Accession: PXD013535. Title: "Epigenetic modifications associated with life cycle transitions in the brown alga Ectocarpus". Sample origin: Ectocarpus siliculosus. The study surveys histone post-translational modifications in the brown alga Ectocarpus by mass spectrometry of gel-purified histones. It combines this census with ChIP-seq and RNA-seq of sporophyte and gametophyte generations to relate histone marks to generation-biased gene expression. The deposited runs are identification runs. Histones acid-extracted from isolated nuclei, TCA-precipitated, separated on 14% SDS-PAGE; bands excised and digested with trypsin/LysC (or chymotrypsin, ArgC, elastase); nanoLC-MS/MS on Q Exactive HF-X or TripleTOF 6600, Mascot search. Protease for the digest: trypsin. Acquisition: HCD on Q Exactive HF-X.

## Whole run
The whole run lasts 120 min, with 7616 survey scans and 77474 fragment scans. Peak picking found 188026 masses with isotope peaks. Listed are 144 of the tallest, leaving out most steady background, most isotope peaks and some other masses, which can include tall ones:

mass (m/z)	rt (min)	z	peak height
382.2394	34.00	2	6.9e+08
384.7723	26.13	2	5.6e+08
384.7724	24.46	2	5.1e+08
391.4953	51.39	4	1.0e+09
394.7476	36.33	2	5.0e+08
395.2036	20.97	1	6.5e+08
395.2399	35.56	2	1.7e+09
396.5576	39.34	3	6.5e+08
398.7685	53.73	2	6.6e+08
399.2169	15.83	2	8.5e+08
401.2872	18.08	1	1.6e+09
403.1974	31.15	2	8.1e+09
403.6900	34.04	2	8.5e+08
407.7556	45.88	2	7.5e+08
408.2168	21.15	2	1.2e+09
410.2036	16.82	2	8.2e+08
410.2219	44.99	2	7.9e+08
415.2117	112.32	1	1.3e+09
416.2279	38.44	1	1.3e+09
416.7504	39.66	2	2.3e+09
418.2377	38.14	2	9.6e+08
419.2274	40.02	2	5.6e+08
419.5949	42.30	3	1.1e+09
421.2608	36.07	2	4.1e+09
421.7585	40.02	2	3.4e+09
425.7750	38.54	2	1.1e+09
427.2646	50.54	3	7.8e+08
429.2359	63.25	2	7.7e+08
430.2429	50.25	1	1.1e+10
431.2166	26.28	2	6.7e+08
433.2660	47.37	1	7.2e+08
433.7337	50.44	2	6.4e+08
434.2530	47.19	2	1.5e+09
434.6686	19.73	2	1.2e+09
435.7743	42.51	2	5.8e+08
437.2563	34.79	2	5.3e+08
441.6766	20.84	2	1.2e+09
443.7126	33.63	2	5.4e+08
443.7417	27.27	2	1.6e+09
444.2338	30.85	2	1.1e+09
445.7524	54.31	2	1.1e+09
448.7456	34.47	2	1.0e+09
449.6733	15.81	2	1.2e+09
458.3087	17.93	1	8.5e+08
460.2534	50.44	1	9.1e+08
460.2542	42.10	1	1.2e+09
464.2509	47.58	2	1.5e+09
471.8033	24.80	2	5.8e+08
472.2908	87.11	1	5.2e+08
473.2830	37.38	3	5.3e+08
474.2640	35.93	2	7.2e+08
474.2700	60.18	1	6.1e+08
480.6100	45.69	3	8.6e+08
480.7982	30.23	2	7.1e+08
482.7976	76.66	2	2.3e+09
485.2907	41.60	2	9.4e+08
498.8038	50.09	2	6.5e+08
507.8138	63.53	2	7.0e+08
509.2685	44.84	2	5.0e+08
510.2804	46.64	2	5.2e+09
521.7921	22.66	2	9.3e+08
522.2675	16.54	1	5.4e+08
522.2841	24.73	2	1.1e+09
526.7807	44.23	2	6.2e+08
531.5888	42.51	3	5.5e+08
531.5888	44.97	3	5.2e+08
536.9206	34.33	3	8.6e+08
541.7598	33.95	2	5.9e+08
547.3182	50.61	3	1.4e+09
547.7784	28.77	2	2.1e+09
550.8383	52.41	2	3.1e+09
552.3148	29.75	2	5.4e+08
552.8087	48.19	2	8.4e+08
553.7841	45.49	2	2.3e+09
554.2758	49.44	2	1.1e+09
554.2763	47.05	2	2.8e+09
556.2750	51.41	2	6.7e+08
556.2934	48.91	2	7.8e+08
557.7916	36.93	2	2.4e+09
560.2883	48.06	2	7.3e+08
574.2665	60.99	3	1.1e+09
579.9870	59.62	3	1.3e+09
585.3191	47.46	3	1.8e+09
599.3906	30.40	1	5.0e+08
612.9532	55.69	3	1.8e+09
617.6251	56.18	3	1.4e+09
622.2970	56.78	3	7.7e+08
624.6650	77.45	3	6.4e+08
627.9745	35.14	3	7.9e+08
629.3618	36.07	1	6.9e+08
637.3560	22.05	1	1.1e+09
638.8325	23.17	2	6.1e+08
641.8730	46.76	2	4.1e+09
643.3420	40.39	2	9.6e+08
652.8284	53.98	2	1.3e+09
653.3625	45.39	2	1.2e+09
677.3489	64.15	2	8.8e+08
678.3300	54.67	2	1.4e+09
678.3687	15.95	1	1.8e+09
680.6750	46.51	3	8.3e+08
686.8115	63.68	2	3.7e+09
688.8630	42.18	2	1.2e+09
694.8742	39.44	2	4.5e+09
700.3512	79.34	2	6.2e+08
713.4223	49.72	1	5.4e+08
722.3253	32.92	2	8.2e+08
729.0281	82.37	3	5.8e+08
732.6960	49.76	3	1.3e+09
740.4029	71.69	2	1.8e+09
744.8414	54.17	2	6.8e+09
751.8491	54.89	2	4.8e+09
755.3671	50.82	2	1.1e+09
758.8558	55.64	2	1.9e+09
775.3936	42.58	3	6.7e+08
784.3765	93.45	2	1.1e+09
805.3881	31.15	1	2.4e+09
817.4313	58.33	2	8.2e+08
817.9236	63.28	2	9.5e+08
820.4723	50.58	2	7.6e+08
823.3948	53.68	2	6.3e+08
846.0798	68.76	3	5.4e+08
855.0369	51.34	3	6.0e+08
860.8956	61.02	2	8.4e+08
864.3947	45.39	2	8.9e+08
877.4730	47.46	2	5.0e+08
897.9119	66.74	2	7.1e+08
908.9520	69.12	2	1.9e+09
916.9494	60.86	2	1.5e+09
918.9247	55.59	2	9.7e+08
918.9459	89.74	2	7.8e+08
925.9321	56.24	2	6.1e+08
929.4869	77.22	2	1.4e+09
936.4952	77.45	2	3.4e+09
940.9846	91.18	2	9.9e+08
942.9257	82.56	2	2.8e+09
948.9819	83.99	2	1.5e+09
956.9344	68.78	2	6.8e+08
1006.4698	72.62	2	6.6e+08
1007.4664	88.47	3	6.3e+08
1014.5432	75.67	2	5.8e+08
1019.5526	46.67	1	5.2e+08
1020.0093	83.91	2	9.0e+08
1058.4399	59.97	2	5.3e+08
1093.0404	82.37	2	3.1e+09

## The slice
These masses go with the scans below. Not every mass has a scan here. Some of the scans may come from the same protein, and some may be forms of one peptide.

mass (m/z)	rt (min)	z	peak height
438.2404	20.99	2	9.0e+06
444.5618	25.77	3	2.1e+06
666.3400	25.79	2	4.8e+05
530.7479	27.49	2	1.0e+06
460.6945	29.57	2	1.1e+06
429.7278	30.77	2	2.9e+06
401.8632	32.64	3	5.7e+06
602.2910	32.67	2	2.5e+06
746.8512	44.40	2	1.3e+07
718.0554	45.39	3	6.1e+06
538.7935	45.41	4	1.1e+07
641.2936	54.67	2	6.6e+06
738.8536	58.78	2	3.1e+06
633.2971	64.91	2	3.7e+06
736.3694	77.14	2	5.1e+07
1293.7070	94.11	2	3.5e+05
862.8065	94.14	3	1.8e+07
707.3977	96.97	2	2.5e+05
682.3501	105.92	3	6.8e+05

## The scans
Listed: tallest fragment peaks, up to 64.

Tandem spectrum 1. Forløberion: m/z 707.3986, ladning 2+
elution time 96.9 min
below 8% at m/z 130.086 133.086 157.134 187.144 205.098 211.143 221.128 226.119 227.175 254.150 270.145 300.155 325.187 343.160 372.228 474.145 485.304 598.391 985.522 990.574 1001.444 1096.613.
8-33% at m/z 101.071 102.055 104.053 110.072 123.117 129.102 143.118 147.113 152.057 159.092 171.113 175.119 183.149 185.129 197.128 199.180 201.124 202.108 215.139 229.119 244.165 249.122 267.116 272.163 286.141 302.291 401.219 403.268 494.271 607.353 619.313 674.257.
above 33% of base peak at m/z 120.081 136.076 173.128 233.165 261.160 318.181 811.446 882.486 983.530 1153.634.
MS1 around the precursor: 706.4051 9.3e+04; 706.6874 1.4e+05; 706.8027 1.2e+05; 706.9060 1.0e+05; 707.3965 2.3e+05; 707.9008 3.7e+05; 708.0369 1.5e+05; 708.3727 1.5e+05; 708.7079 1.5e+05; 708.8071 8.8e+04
What each peak is:
mz,ion
120.081,imm F
143.118,int(GL-28)
171.113,int(GL)
175.119,y1
187.144,int(LT-28)
197.128,int(LT-18)
205.098,int(FG)
215.139,int(LT)
221.128,int(TF-28)
233.165,a2
249.122,int(TF)
254.150,int(GLT-18)
261.160,b2
272.163,int(GLT)
318.181,b3
494.271,y4
607.353,y5
811.446,y7
882.486,y8
983.530,y9
1096.613,y10
1153.634,y11
Proposed sequence: LFGLTAGFLTFAR [99%]
Source protein: DUF1279 domain-containing protein (Esi_0264_0026, D8LJS4)

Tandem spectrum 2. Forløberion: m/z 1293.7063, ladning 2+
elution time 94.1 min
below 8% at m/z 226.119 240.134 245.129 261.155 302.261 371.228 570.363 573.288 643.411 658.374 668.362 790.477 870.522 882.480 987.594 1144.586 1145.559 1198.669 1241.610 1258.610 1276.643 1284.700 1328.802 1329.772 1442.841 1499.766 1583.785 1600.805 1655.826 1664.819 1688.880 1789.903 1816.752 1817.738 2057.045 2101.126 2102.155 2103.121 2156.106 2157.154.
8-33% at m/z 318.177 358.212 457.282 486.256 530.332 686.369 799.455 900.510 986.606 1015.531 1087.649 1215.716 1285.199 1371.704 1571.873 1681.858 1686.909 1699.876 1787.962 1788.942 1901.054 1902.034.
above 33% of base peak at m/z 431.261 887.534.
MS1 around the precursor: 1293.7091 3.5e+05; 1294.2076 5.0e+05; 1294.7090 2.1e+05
What each peak is:
mz,ion
240.134,b2-18
245.129,int(PF)
261.155,y2
318.177,y3
358.212,int(PFL)
371.228,b3
431.261,y4
457.282,int(VPFL)
486.256,b4
530.332,y5
570.363,int(PFLVL)
573.288,b5
643.411,y6
658.374,a6
668.362,b6-18
686.369,b6
790.477,y7
799.455,b7
870.522,y8-17
882.480,b8-18
887.534,y8
900.510,b8
986.606,y9
1015.531,b9
1087.649,y10
1144.586,b10
1198.669,y11-17
1215.716,y11
1241.610,b11-17
1258.610,b11
1284.700,precursor-18^2
1285.199,precursor-17^2
1328.802,y12
1371.704,b12
1442.841,y13
1499.766,b13
1571.873,y14
1583.785,b14-17
1600.805,b14
1681.858,b15-18
1686.909,y15
1699.876,b15
1787.962,y16
1901.054,y17
2057.045,b18
2101.126,y19
2156.106,b19
Proposed sequence: KELDSLLTDENLQTVPFLVLGNK [99%]
Source protein: Sar1A, Ras superfamily GTPase (Sar1A, D7FXN4)

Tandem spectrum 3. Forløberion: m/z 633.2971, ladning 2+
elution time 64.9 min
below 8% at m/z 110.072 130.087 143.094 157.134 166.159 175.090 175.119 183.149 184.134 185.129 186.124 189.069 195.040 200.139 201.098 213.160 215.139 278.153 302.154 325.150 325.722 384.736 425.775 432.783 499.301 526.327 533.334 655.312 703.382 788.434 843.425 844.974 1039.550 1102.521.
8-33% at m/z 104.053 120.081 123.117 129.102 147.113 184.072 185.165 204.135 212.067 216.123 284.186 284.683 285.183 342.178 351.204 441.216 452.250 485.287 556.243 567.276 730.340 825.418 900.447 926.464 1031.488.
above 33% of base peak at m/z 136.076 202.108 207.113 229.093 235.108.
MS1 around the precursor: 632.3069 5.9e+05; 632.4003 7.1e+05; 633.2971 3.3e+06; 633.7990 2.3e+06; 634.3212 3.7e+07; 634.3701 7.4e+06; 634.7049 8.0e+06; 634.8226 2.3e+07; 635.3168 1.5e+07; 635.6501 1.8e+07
What each peak is:
mz,ion
104.053,imm M
120.081,imm F
129.102,y1-18
130.087,y1-17
136.076,imm Y
147.113,y1
186.124,y2-18
189.069,int(MG)
204.135,y2
207.113,a2
235.108,b2
302.154,int(MGL)
351.204,y3
452.250,y4
567.276,y5
730.340,y6
825.418,y7-18
843.425,y7
900.447,y8
1031.488,y9
1102.521,y10
Proposed sequence: YAMGLYDTFGK [99%]
Source protein: Sar1A, Ras superfamily GTPase (Sar1A, D7FXN4)

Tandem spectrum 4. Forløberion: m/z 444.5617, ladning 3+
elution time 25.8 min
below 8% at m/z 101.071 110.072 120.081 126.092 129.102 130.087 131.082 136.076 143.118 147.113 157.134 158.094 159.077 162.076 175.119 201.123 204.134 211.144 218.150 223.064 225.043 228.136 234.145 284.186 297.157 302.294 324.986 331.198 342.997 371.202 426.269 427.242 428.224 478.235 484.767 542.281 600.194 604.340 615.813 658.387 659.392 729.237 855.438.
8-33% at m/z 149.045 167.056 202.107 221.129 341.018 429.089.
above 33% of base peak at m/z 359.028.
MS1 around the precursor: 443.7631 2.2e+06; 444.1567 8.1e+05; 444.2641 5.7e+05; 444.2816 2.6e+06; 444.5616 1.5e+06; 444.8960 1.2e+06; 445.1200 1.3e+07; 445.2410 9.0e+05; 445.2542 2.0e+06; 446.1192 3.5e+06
What each peak is:
mz,ion
110.072,imm H
120.081,imm F
129.102,y1-18
130.087,y1-17
147.113,y1
221.129,a2
371.202,y6^2
428.224,y8^2
484.767,y9^2
542.281,y10^2
604.340,y5
615.813,y11^2
855.438,y8
Proposed sequence: TFDLGGHETARK [90%]
Source protein: Sar1A, Ras superfamily GTPase (Sar1A, D7FXN4)

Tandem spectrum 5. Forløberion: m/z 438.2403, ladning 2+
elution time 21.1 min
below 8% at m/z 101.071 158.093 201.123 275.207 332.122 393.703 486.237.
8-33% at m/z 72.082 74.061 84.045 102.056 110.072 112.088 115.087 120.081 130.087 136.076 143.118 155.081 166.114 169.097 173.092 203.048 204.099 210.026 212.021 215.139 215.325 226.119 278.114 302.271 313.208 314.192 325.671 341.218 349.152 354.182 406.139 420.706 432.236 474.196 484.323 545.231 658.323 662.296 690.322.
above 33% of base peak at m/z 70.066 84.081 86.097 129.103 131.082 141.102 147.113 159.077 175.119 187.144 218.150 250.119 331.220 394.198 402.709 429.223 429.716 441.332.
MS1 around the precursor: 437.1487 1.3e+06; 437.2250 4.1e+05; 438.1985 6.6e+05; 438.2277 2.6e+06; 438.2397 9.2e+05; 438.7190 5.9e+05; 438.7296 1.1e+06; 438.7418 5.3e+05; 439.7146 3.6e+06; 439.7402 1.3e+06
What each peak is:
mz,ion
70.066,imm P
84.045,imm E-18
84.081,imm K-17
101.071,a1
102.056,imm E
112.088,imm R-17
120.081,imm F
129.103,y1-18
130.087,y1-17
147.113,y1
201.123,y2-17
218.150,y2
432.236,b3
658.323,b5
Proposed sequence: QRFPEAK [75%]; none of these [25%]
Source protein: Sar1A, Ras superfamily GTPase (Sar1A, D7FXN4), if the peptide is right

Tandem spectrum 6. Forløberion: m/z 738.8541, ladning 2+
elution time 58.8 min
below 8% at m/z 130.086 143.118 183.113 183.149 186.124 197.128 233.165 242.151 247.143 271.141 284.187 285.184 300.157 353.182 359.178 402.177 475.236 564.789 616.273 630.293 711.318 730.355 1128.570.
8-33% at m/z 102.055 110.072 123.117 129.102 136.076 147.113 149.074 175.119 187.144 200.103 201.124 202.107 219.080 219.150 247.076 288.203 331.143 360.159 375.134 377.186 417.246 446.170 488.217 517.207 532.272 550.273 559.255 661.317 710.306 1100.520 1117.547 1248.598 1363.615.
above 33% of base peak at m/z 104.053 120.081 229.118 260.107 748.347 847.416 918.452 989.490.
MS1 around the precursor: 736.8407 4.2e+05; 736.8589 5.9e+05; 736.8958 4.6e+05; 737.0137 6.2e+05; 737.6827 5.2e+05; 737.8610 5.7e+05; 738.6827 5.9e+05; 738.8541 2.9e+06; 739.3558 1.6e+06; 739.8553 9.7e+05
What each peak is:
mz,ion
102.055,imm E
104.053,imm M
175.119,y1
200.103,int(QA)
201.124,a2
219.080,int(DM-28)
229.118,b2
242.151,int(AAV)
247.076,int(DM)
260.107,int(MQ)
271.141,int(QAA)
288.203,y2
331.143,int(MQA)
360.159,b3
375.134,int(DMQ)
402.177,int(MQAA)
417.246,y3
446.170,int(DMQA)
488.217,b4
532.272,y4
550.273,y10-18^2
559.255,b5
630.293,b6
661.317,y5
748.347,y6
847.416,y7
918.452,y8
989.490,y9
1100.520,y10-17
1117.547,y10
1248.598,y11
1363.615,y12
Proposed sequence: IDMQAAVSEDELR [99%]
Source protein: Sar1A, Ras superfamily GTPase (Sar1A, D7FXN4)

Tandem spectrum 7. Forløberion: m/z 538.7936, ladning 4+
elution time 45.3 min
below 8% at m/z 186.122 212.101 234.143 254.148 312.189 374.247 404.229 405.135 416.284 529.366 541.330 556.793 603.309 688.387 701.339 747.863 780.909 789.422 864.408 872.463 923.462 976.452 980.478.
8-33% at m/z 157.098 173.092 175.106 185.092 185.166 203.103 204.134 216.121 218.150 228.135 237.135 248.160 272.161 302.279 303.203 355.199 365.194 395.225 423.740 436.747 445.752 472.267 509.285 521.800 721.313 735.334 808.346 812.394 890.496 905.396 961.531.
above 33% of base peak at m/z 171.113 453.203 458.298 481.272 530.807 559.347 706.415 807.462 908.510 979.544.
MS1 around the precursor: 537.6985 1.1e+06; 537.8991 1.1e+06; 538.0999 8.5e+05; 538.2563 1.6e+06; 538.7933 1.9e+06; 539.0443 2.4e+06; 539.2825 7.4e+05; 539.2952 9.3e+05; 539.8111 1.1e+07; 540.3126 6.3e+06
What each peak is:
mz,ion
186.122,y2-18
204.134,y2
228.135,b2
303.203,y3
416.284,y4
529.366,y5
556.793,y10^2
747.863,b13^2
780.909,y14^2
812.394,b14^2
Proposed sequence: VQVHQPTLHPNQDELIVGK [90%]
Source protein: Sar1A, Ras superfamily GTPase (Sar1A, D7FXN4)

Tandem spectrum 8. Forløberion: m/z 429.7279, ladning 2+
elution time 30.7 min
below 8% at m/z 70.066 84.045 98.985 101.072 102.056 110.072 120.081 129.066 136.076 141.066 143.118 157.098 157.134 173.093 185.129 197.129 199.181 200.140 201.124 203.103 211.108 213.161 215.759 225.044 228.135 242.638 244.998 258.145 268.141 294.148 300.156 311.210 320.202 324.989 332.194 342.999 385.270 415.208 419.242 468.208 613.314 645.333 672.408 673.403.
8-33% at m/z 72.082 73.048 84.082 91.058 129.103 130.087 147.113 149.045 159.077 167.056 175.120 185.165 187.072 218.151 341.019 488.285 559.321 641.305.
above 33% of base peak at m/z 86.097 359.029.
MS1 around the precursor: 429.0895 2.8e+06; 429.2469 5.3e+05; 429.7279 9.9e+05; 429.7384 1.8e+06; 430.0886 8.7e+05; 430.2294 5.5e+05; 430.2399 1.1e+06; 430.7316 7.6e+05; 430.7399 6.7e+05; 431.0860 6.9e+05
What each peak is:
mz,ion
70.066,imm P
84.045,a1
84.082,imm K-17
101.072,imm Q
102.056,imm E
120.081,imm F
129.103,y1-18
130.087,y1-17
147.113,y1
200.140,y2-18
201.124,y2-17
218.151,y2
268.141,b2
415.208,b3
613.314,a5
641.305,b5
Proposed sequence: [-17.0265]-QRFPEAK [90%]
Source protein: Sar1A, Ras superfamily GTPase (Sar1A, D7FXN4)

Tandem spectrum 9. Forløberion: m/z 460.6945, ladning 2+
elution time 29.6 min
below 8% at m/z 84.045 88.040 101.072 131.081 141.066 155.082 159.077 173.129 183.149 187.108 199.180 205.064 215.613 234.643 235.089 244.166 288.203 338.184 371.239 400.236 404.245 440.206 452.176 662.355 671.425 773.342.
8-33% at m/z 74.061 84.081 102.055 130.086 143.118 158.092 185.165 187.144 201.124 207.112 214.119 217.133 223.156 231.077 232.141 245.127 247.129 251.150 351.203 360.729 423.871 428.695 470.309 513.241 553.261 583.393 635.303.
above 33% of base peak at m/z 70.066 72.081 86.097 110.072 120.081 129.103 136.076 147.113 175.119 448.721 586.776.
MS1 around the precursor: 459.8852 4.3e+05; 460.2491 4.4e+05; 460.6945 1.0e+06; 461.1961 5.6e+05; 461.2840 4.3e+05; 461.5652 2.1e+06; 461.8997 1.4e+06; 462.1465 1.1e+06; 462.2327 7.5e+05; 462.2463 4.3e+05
What each peak is:
mz,ion
84.081,imm K-17
88.040,imm D
120.081,imm F
129.103,y1-18
130.086,y1-17
136.076,imm Y
141.066,b2-64
147.113,y1
205.064,b2
351.203,y3
428.695,precursor-64^2
553.261,y5
773.342,y7
Proposed sequence: M[+15.9949]GYSDGFK [99%]
Source protein: Sar1A, Ras superfamily GTPase (Sar1A, D7FXN4)

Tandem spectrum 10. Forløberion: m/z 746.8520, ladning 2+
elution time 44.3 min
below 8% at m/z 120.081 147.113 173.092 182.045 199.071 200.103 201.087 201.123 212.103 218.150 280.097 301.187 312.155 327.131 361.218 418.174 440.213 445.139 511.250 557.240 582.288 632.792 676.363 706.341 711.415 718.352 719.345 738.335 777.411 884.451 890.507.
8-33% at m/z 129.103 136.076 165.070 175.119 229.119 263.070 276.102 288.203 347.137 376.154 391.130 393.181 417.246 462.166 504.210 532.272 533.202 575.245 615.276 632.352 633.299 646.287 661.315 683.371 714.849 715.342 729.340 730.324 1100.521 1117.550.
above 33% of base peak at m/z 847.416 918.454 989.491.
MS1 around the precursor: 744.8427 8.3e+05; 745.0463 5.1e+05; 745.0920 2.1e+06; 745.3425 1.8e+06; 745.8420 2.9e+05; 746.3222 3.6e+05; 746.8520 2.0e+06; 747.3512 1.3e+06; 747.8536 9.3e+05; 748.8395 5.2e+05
Compared with scan 6, the neutral mass is about 16.00 Da heavier. Recurring here: scan 6's y2, y3, y4, y5, y7, y8, y9 and y10. Shifted by that mass: that scan's b3 to 376.154, b4 to 504.210, b5 to 575.245, b6 to 646.287.
What each peak is:
mz,ion
175.119,y1
200.103,int(QA)
201.123,a2
229.119,b2
263.070,int(DM[+15.9949])
276.102,int(M[+15.9949]Q)
288.203,y2
312.155,b3-64
347.137,int(M[+15.9949]QA)
376.154,b3
391.130,int(DM[+15.9949]Q)
417.246,y3
418.174,int(M[+15.9949]QAA)
440.213,b4-64
462.166,int(DM[+15.9949]QA)
504.210,b4
511.250,b5-64
532.272,y4
557.240,b5-18
575.245,b5
582.288,b6-64
632.792,y11^2
646.287,b6
661.315,y5
714.849,precursor-64^2
738.335,precursor-17^2
847.416,y7
918.454,y8
989.491,y9
1100.521,y10-17
1117.550,y10
Proposed sequence: IDM[+15.9949]QAAVSEDELR [99%]
Source protein: Sar1A, Ras superfamily GTPase (Sar1A, D7FXN4)

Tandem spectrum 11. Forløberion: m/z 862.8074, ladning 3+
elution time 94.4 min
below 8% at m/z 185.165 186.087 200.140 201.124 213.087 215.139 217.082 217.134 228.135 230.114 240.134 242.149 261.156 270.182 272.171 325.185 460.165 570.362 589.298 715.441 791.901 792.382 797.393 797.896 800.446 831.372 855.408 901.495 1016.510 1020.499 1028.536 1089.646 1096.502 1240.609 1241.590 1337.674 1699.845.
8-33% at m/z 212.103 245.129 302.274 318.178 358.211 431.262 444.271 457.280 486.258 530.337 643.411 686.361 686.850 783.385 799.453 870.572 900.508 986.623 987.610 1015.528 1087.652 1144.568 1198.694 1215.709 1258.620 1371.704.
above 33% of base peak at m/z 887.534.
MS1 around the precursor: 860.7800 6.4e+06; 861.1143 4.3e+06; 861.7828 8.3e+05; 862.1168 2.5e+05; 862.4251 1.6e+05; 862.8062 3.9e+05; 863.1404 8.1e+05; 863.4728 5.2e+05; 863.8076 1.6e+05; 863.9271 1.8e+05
The same neutral mass as scan 2, in a different charge state and at about the same time. The peaks in common include scan 2's y2, y3, y4, y5, y6, y8, y10 and y11.
What each peak is:
mz,ion
200.140,int(NL-28)
201.124,int(SL)
212.103,int(QT-18)
215.139,int(LT)
217.082,int(TD)
217.134,int(PF-28)
228.135,int(NL)
230.114,int(QT)
240.134,b2-18
242.149,int(LQ)
245.129,int(PF)
261.156,y2
270.182,int(VLG)
318.178,y3
358.211,int(PFL)
431.262,y4
444.271,y8^2
457.280,int(VPFL)
460.165,int(TDEN)
486.258,b4
530.337,y5
570.362,int(PFLVL)
643.411,y6
686.361,b6
791.901,b14-18^2
792.382,b14-17^2
799.453,b7
887.534,y8
900.508,b8
1015.528,b9
1087.652,y10
1144.568,b10
1198.694,y11-17
1215.709,y11
1240.609,b11-18
1241.590,b11-17
1258.620,b11
1371.704,b12
Proposed sequence: KELDSLLTDENLQTVPFLVLGNK [99%]
Source protein: Sar1A, Ras superfamily GTPase (Sar1A, D7FXN4)

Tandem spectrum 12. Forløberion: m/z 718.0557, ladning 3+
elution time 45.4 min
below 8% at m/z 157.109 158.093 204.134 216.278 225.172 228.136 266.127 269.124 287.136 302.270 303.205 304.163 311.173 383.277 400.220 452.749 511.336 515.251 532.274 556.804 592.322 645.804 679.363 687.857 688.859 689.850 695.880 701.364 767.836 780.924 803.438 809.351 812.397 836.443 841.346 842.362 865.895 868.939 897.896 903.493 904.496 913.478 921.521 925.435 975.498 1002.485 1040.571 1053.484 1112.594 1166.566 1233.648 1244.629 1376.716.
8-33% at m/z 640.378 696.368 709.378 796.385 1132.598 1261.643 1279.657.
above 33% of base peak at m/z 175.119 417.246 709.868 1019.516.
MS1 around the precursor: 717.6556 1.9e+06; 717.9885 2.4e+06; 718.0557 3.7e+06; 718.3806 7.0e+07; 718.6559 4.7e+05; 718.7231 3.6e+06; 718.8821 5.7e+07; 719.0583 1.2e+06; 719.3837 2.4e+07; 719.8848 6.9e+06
Same neutral mass as scan 7, in a different charge state and at about the same time. Shared peaks include scan 7's b2, b14^2, y2, y3, y10^2 and y14^2.
What each peak is:
mz,ion
204.134,y2
228.136,b2
303.205,y3
556.804,y10^2
592.322,b5
780.924,y14^2
812.397,b14^2
836.443,y15-17^2
868.939,b15^2
903.493,b8
913.478,y16^2
1040.571,b9
1112.594,y10
1233.648,b11-18
Proposed sequence: VQVHQPTLHPNQDELIVGK [90%]
Source protein: Sar1A, Ras superfamily GTPase (Sar1A, D7FXN4)
Probable second peptide in the scan: RLLQEYTDIER/2 at m/z 718.38, with y1 175.119, y2 304.163, b3 383.277, y3 417.246, b4 511.336, y4 532.274, b5 640.378, y6 796.385, b6 803.438, b7 904.496, b8 1019.516, y8 1053.484, b9 1132.598, y9 1166.566, b10 1261.643, y10 1279.657

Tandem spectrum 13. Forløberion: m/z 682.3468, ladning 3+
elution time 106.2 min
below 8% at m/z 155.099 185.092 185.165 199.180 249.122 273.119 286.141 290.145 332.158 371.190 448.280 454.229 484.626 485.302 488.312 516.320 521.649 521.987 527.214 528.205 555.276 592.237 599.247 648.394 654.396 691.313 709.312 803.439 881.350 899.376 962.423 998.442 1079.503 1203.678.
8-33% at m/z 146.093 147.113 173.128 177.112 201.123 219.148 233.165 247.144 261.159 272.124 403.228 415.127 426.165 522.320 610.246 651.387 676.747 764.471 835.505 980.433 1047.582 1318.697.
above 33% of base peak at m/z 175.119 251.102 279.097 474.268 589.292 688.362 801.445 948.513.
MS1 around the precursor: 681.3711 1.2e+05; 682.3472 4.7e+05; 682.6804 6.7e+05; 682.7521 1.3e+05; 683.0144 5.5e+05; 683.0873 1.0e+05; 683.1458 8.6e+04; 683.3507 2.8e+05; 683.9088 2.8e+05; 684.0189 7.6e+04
What each peak is:
mz,ion
173.128,int(TV-28)
175.119,y1
201.123,int(TV)
219.148,int(VF-28)
233.165,int(FL-28)
247.144,int(VF)
249.122,int(FT)
251.102,a2
261.159,int(FL)
272.124,int(VDG)
273.119,y2-17
279.097,b2
286.141,int(VDA)
290.145,y2
371.190,int(VDGV)
403.228,y3
426.165,b3
474.268,y4
527.214,b4
589.292,y5
610.246,b5-18
688.362,y6
709.312,b6-18
801.445,y7
899.376,b8
948.513,y8
980.433,b9-18
998.442,b9
1047.582,y9
1079.503,b10-18
1203.678,y11
1318.697,y12
Proposed sequence: DYFTTVDGVVFLVDALDR [99%]
Source protein: Sar1A, Ras superfamily GTPase (Sar1A, D7FXN4)

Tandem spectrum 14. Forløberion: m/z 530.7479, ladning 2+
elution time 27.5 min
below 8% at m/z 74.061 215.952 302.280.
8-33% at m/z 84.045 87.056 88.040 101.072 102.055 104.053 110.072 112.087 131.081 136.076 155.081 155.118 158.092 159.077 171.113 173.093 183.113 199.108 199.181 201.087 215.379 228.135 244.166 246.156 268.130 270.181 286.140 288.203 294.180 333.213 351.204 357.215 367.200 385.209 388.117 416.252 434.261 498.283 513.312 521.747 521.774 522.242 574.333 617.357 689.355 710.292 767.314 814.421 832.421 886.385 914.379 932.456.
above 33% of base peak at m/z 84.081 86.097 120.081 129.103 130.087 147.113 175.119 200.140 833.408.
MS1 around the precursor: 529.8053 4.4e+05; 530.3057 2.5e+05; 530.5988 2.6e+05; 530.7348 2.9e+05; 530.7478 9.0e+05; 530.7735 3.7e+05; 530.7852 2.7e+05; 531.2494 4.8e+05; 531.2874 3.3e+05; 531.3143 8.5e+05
What each peak is:
mz,ion
84.081,imm K-17
88.040,imm D
104.053,imm M
112.087,imm R-17
120.081,imm F
129.103,y1-18
130.087,y1-17
136.076,imm Y
147.113,y1
268.130,y5-18^2
294.180,y2
351.204,y3
521.747,precursor-18^2
522.242,precursor-17^2
710.292,b6
767.314,b7
886.385,y8-18
914.379,b8
Proposed sequence: RMGYSDGFK [40%]; none of these [60%]
Source protein: Sar1A, Ras superfamily GTPase (Sar1A, D7FXN4), if the peptide is right

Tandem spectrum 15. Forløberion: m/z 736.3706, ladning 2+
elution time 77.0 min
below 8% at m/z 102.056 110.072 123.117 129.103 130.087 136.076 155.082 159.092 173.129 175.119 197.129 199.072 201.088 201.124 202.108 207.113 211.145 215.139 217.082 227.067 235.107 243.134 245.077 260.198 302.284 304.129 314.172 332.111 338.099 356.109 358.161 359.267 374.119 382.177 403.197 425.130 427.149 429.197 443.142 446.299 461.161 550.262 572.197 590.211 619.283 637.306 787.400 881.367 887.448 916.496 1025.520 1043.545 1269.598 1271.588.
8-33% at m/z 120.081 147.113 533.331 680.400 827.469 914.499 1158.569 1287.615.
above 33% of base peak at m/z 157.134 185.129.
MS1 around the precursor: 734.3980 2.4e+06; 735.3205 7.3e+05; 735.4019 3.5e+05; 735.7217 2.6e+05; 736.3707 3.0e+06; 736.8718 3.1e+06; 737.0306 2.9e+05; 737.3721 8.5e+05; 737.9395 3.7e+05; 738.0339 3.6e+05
What each peak is: no assignments
Proposed sequence: no peptide assigned

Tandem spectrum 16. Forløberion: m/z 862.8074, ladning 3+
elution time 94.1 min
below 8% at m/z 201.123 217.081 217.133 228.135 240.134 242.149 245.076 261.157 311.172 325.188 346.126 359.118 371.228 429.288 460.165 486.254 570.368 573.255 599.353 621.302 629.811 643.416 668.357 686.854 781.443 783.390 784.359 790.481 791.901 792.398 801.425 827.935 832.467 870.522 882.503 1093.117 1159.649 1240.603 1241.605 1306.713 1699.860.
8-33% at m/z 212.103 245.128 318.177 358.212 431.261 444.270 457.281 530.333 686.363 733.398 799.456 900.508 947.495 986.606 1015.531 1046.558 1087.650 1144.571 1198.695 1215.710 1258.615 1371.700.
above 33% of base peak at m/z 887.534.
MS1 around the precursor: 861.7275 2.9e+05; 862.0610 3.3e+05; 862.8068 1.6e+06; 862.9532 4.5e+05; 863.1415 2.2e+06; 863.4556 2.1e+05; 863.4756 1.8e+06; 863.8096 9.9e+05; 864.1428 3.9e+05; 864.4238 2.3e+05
The same precursor as scan 11 and at about the same time. Shared peaks include that scan's y3, y4, y5, y6, y8, y8^2, y10 and y11.
What each peak is:
mz,ion
201.123,int(SL)
217.081,int(TD)
217.133,int(PF-28)
228.135,int(NL)
240.134,b2-18
242.149,int(LQ)
245.076,int(DE)
245.128,int(PF)
261.157,y2
318.177,y3
346.126,int(TDE)
358.212,int(PFL)
359.118,int(DEN)
371.228,b3
431.261,y4
444.270,y8^2
457.281,int(VPFL)
460.165,int(TDEN)
486.254,b4
530.333,y5
570.368,int(PFLVL)
599.353,y11-18^2
621.302,b11-17^2
629.811,b11^2
643.416,y6
668.357,b6-18
781.443,b7-18
790.481,y7
791.901,b14-18^2
792.398,b14-17^2
799.456,b7
887.534,y8
900.508,b8
986.606,y9
1015.531,b9
1087.650,y10
1144.571,b10
1215.710,y11
1240.603,b11-18
1241.605,b11-18 iso1
1258.615,b11
1371.700,b12
1699.860,b15
Proposed sequence: KELDSLLTDENLQTVPFLVLGNK [99%]
Source protein: Sar1A, Ras superfamily GTPase (Sar1A, D7FXN4)

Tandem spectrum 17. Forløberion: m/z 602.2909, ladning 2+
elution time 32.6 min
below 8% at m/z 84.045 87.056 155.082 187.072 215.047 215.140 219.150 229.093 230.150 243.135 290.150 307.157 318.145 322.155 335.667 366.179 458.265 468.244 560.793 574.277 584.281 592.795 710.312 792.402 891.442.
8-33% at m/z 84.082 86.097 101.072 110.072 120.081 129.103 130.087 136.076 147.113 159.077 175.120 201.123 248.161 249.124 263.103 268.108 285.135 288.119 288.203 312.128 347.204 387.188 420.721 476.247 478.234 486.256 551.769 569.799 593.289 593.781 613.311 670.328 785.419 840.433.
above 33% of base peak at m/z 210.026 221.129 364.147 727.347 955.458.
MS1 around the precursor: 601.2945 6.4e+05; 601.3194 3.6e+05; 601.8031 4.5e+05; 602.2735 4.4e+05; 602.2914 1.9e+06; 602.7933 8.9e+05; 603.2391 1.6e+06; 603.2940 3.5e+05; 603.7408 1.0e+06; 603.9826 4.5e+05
Against scan 4, this peptide measures about 128.10 Da lighter. Shifted by that mass, divided by the ion's charge: that scan's y5 to 476.247 (y4 here), y6^2 to 307.157 (y5^2 here), y8 to 727.347 (y7 here), y9^2 to 420.721 (y8^2 here), y10^2 to 478.234 (y9^2 here).
What each peak is:
mz,ion
84.045,imm E-18
86.097,imm L/I
110.072,imm H
120.081,imm F
175.120,y1
221.129,a2
249.124,b2
263.103,int(FD)
307.157,y5^2
335.667,y6^2
347.204,y3
364.147,b3
420.721,y8^2
476.247,y4
478.234,y9^2
551.769,y10^2
593.289,precursor-18^2
593.781,precursor-17^2
613.311,y5
670.328,y6
727.347,y7
840.433,y8
955.458,y9
Proposed sequence: TFDLGGHETAR [99%]
Source protein: Sar1A, Ras superfamily GTPase (Sar1A, D7FXN4)

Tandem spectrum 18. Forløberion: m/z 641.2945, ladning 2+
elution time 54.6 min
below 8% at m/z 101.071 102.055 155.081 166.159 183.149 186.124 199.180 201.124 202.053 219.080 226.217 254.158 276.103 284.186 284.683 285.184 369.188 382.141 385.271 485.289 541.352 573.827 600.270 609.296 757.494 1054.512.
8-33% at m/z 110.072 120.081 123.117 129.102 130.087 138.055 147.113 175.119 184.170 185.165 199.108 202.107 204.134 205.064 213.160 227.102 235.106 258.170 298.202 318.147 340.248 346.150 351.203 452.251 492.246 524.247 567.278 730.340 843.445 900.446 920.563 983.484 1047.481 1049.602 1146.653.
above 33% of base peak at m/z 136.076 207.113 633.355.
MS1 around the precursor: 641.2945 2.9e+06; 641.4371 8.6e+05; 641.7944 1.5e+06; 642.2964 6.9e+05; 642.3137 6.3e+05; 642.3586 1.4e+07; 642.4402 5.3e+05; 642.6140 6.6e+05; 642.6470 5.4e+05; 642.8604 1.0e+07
Relative to scan 3, the neutral mass is about 15.99 Da heavier. Shared peaks include scan 3's b2, y1, y2, y3, y4, y5, y6 and y8. Moved by the same mass: scan 3's y9 to 1047.481.
What each peak is:
mz,ion
120.081,imm F
129.102,y1-18
130.087,y1-17
136.076,imm Y
147.113,y1
186.124,y2-18
204.134,y2
205.064,int(M[+15.9949]G)
207.113,a2
219.080,int(AM[+15.9949])
235.106,b2
276.103,int(AM[+15.9949]G)
318.147,b3-64
351.203,y3
382.141,b3
452.251,y4
492.246,y9-64^2
524.247,y9^2
567.278,y5
609.296,precursor-64^2
730.340,y6
900.446,y8
983.484,y9-64
1047.481,y9
Proposed sequence: YAM[+15.9949]GLYDTFGK [99%]
Source protein: Sar1A, Ras superfamily GTPase (Sar1A, D7FXN4)

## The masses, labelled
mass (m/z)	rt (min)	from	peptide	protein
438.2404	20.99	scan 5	QRFPEAK (uncertain)	Sar1A, if the peptide is right
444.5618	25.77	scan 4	TFDLGGHETARK	Sar1A
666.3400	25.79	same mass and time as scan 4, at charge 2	TFDLGGHETARK	Sar1A
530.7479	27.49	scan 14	RMGYSDGFK (only a guess)	Sar1A, if the peptide is right
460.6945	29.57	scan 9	M[+15.9949]GYSDGFK	Sar1A
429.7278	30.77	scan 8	[-17.0265]-QRFPEAK	Sar1A
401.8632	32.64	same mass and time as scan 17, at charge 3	TFDLGGHETAR	Sar1A
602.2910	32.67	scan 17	TFDLGGHETAR	Sar1A
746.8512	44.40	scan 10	IDM[+15.9949]QAAVSEDELR	Sar1A
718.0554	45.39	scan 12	VQVHQPTLHPNQDELIVGK	Sar1A
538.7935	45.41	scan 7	VQVHQPTLHPNQDELIVGK	Sar1A
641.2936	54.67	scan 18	YAM[+15.9949]GLYDTFGK	Sar1A
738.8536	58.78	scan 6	IDMQAAVSEDELR	Sar1A
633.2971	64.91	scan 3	YAMGLYDTFGK	Sar1A
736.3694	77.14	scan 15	unlabelled	-
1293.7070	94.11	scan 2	KELDSLLTDENLQTVPFLVLGNK	Sar1A
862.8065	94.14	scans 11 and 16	KELDSLLTDENLQTVPFLVLGNK	Sar1A
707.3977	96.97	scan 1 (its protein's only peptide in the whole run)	LFGLTAGFLTFAR	DUF1279 domain-containing protein (D8LJS4) (rests on one peptide)
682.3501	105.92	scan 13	DYFTTVDGVVFLVDALDR	Sar1A

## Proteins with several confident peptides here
- Scans 2, 3, 4, 6, 7, 8, 9, 10, 11, 12, 13, 16, 17 and 18: 9 peptides of Sar1A, Ras superfamily GTPase (Sar1A, D7FXN4). These scans cover residues 45-63, 68-79, 83-154 and 178-185 of its 191 residues. Scans 5 and 14 may belong here too.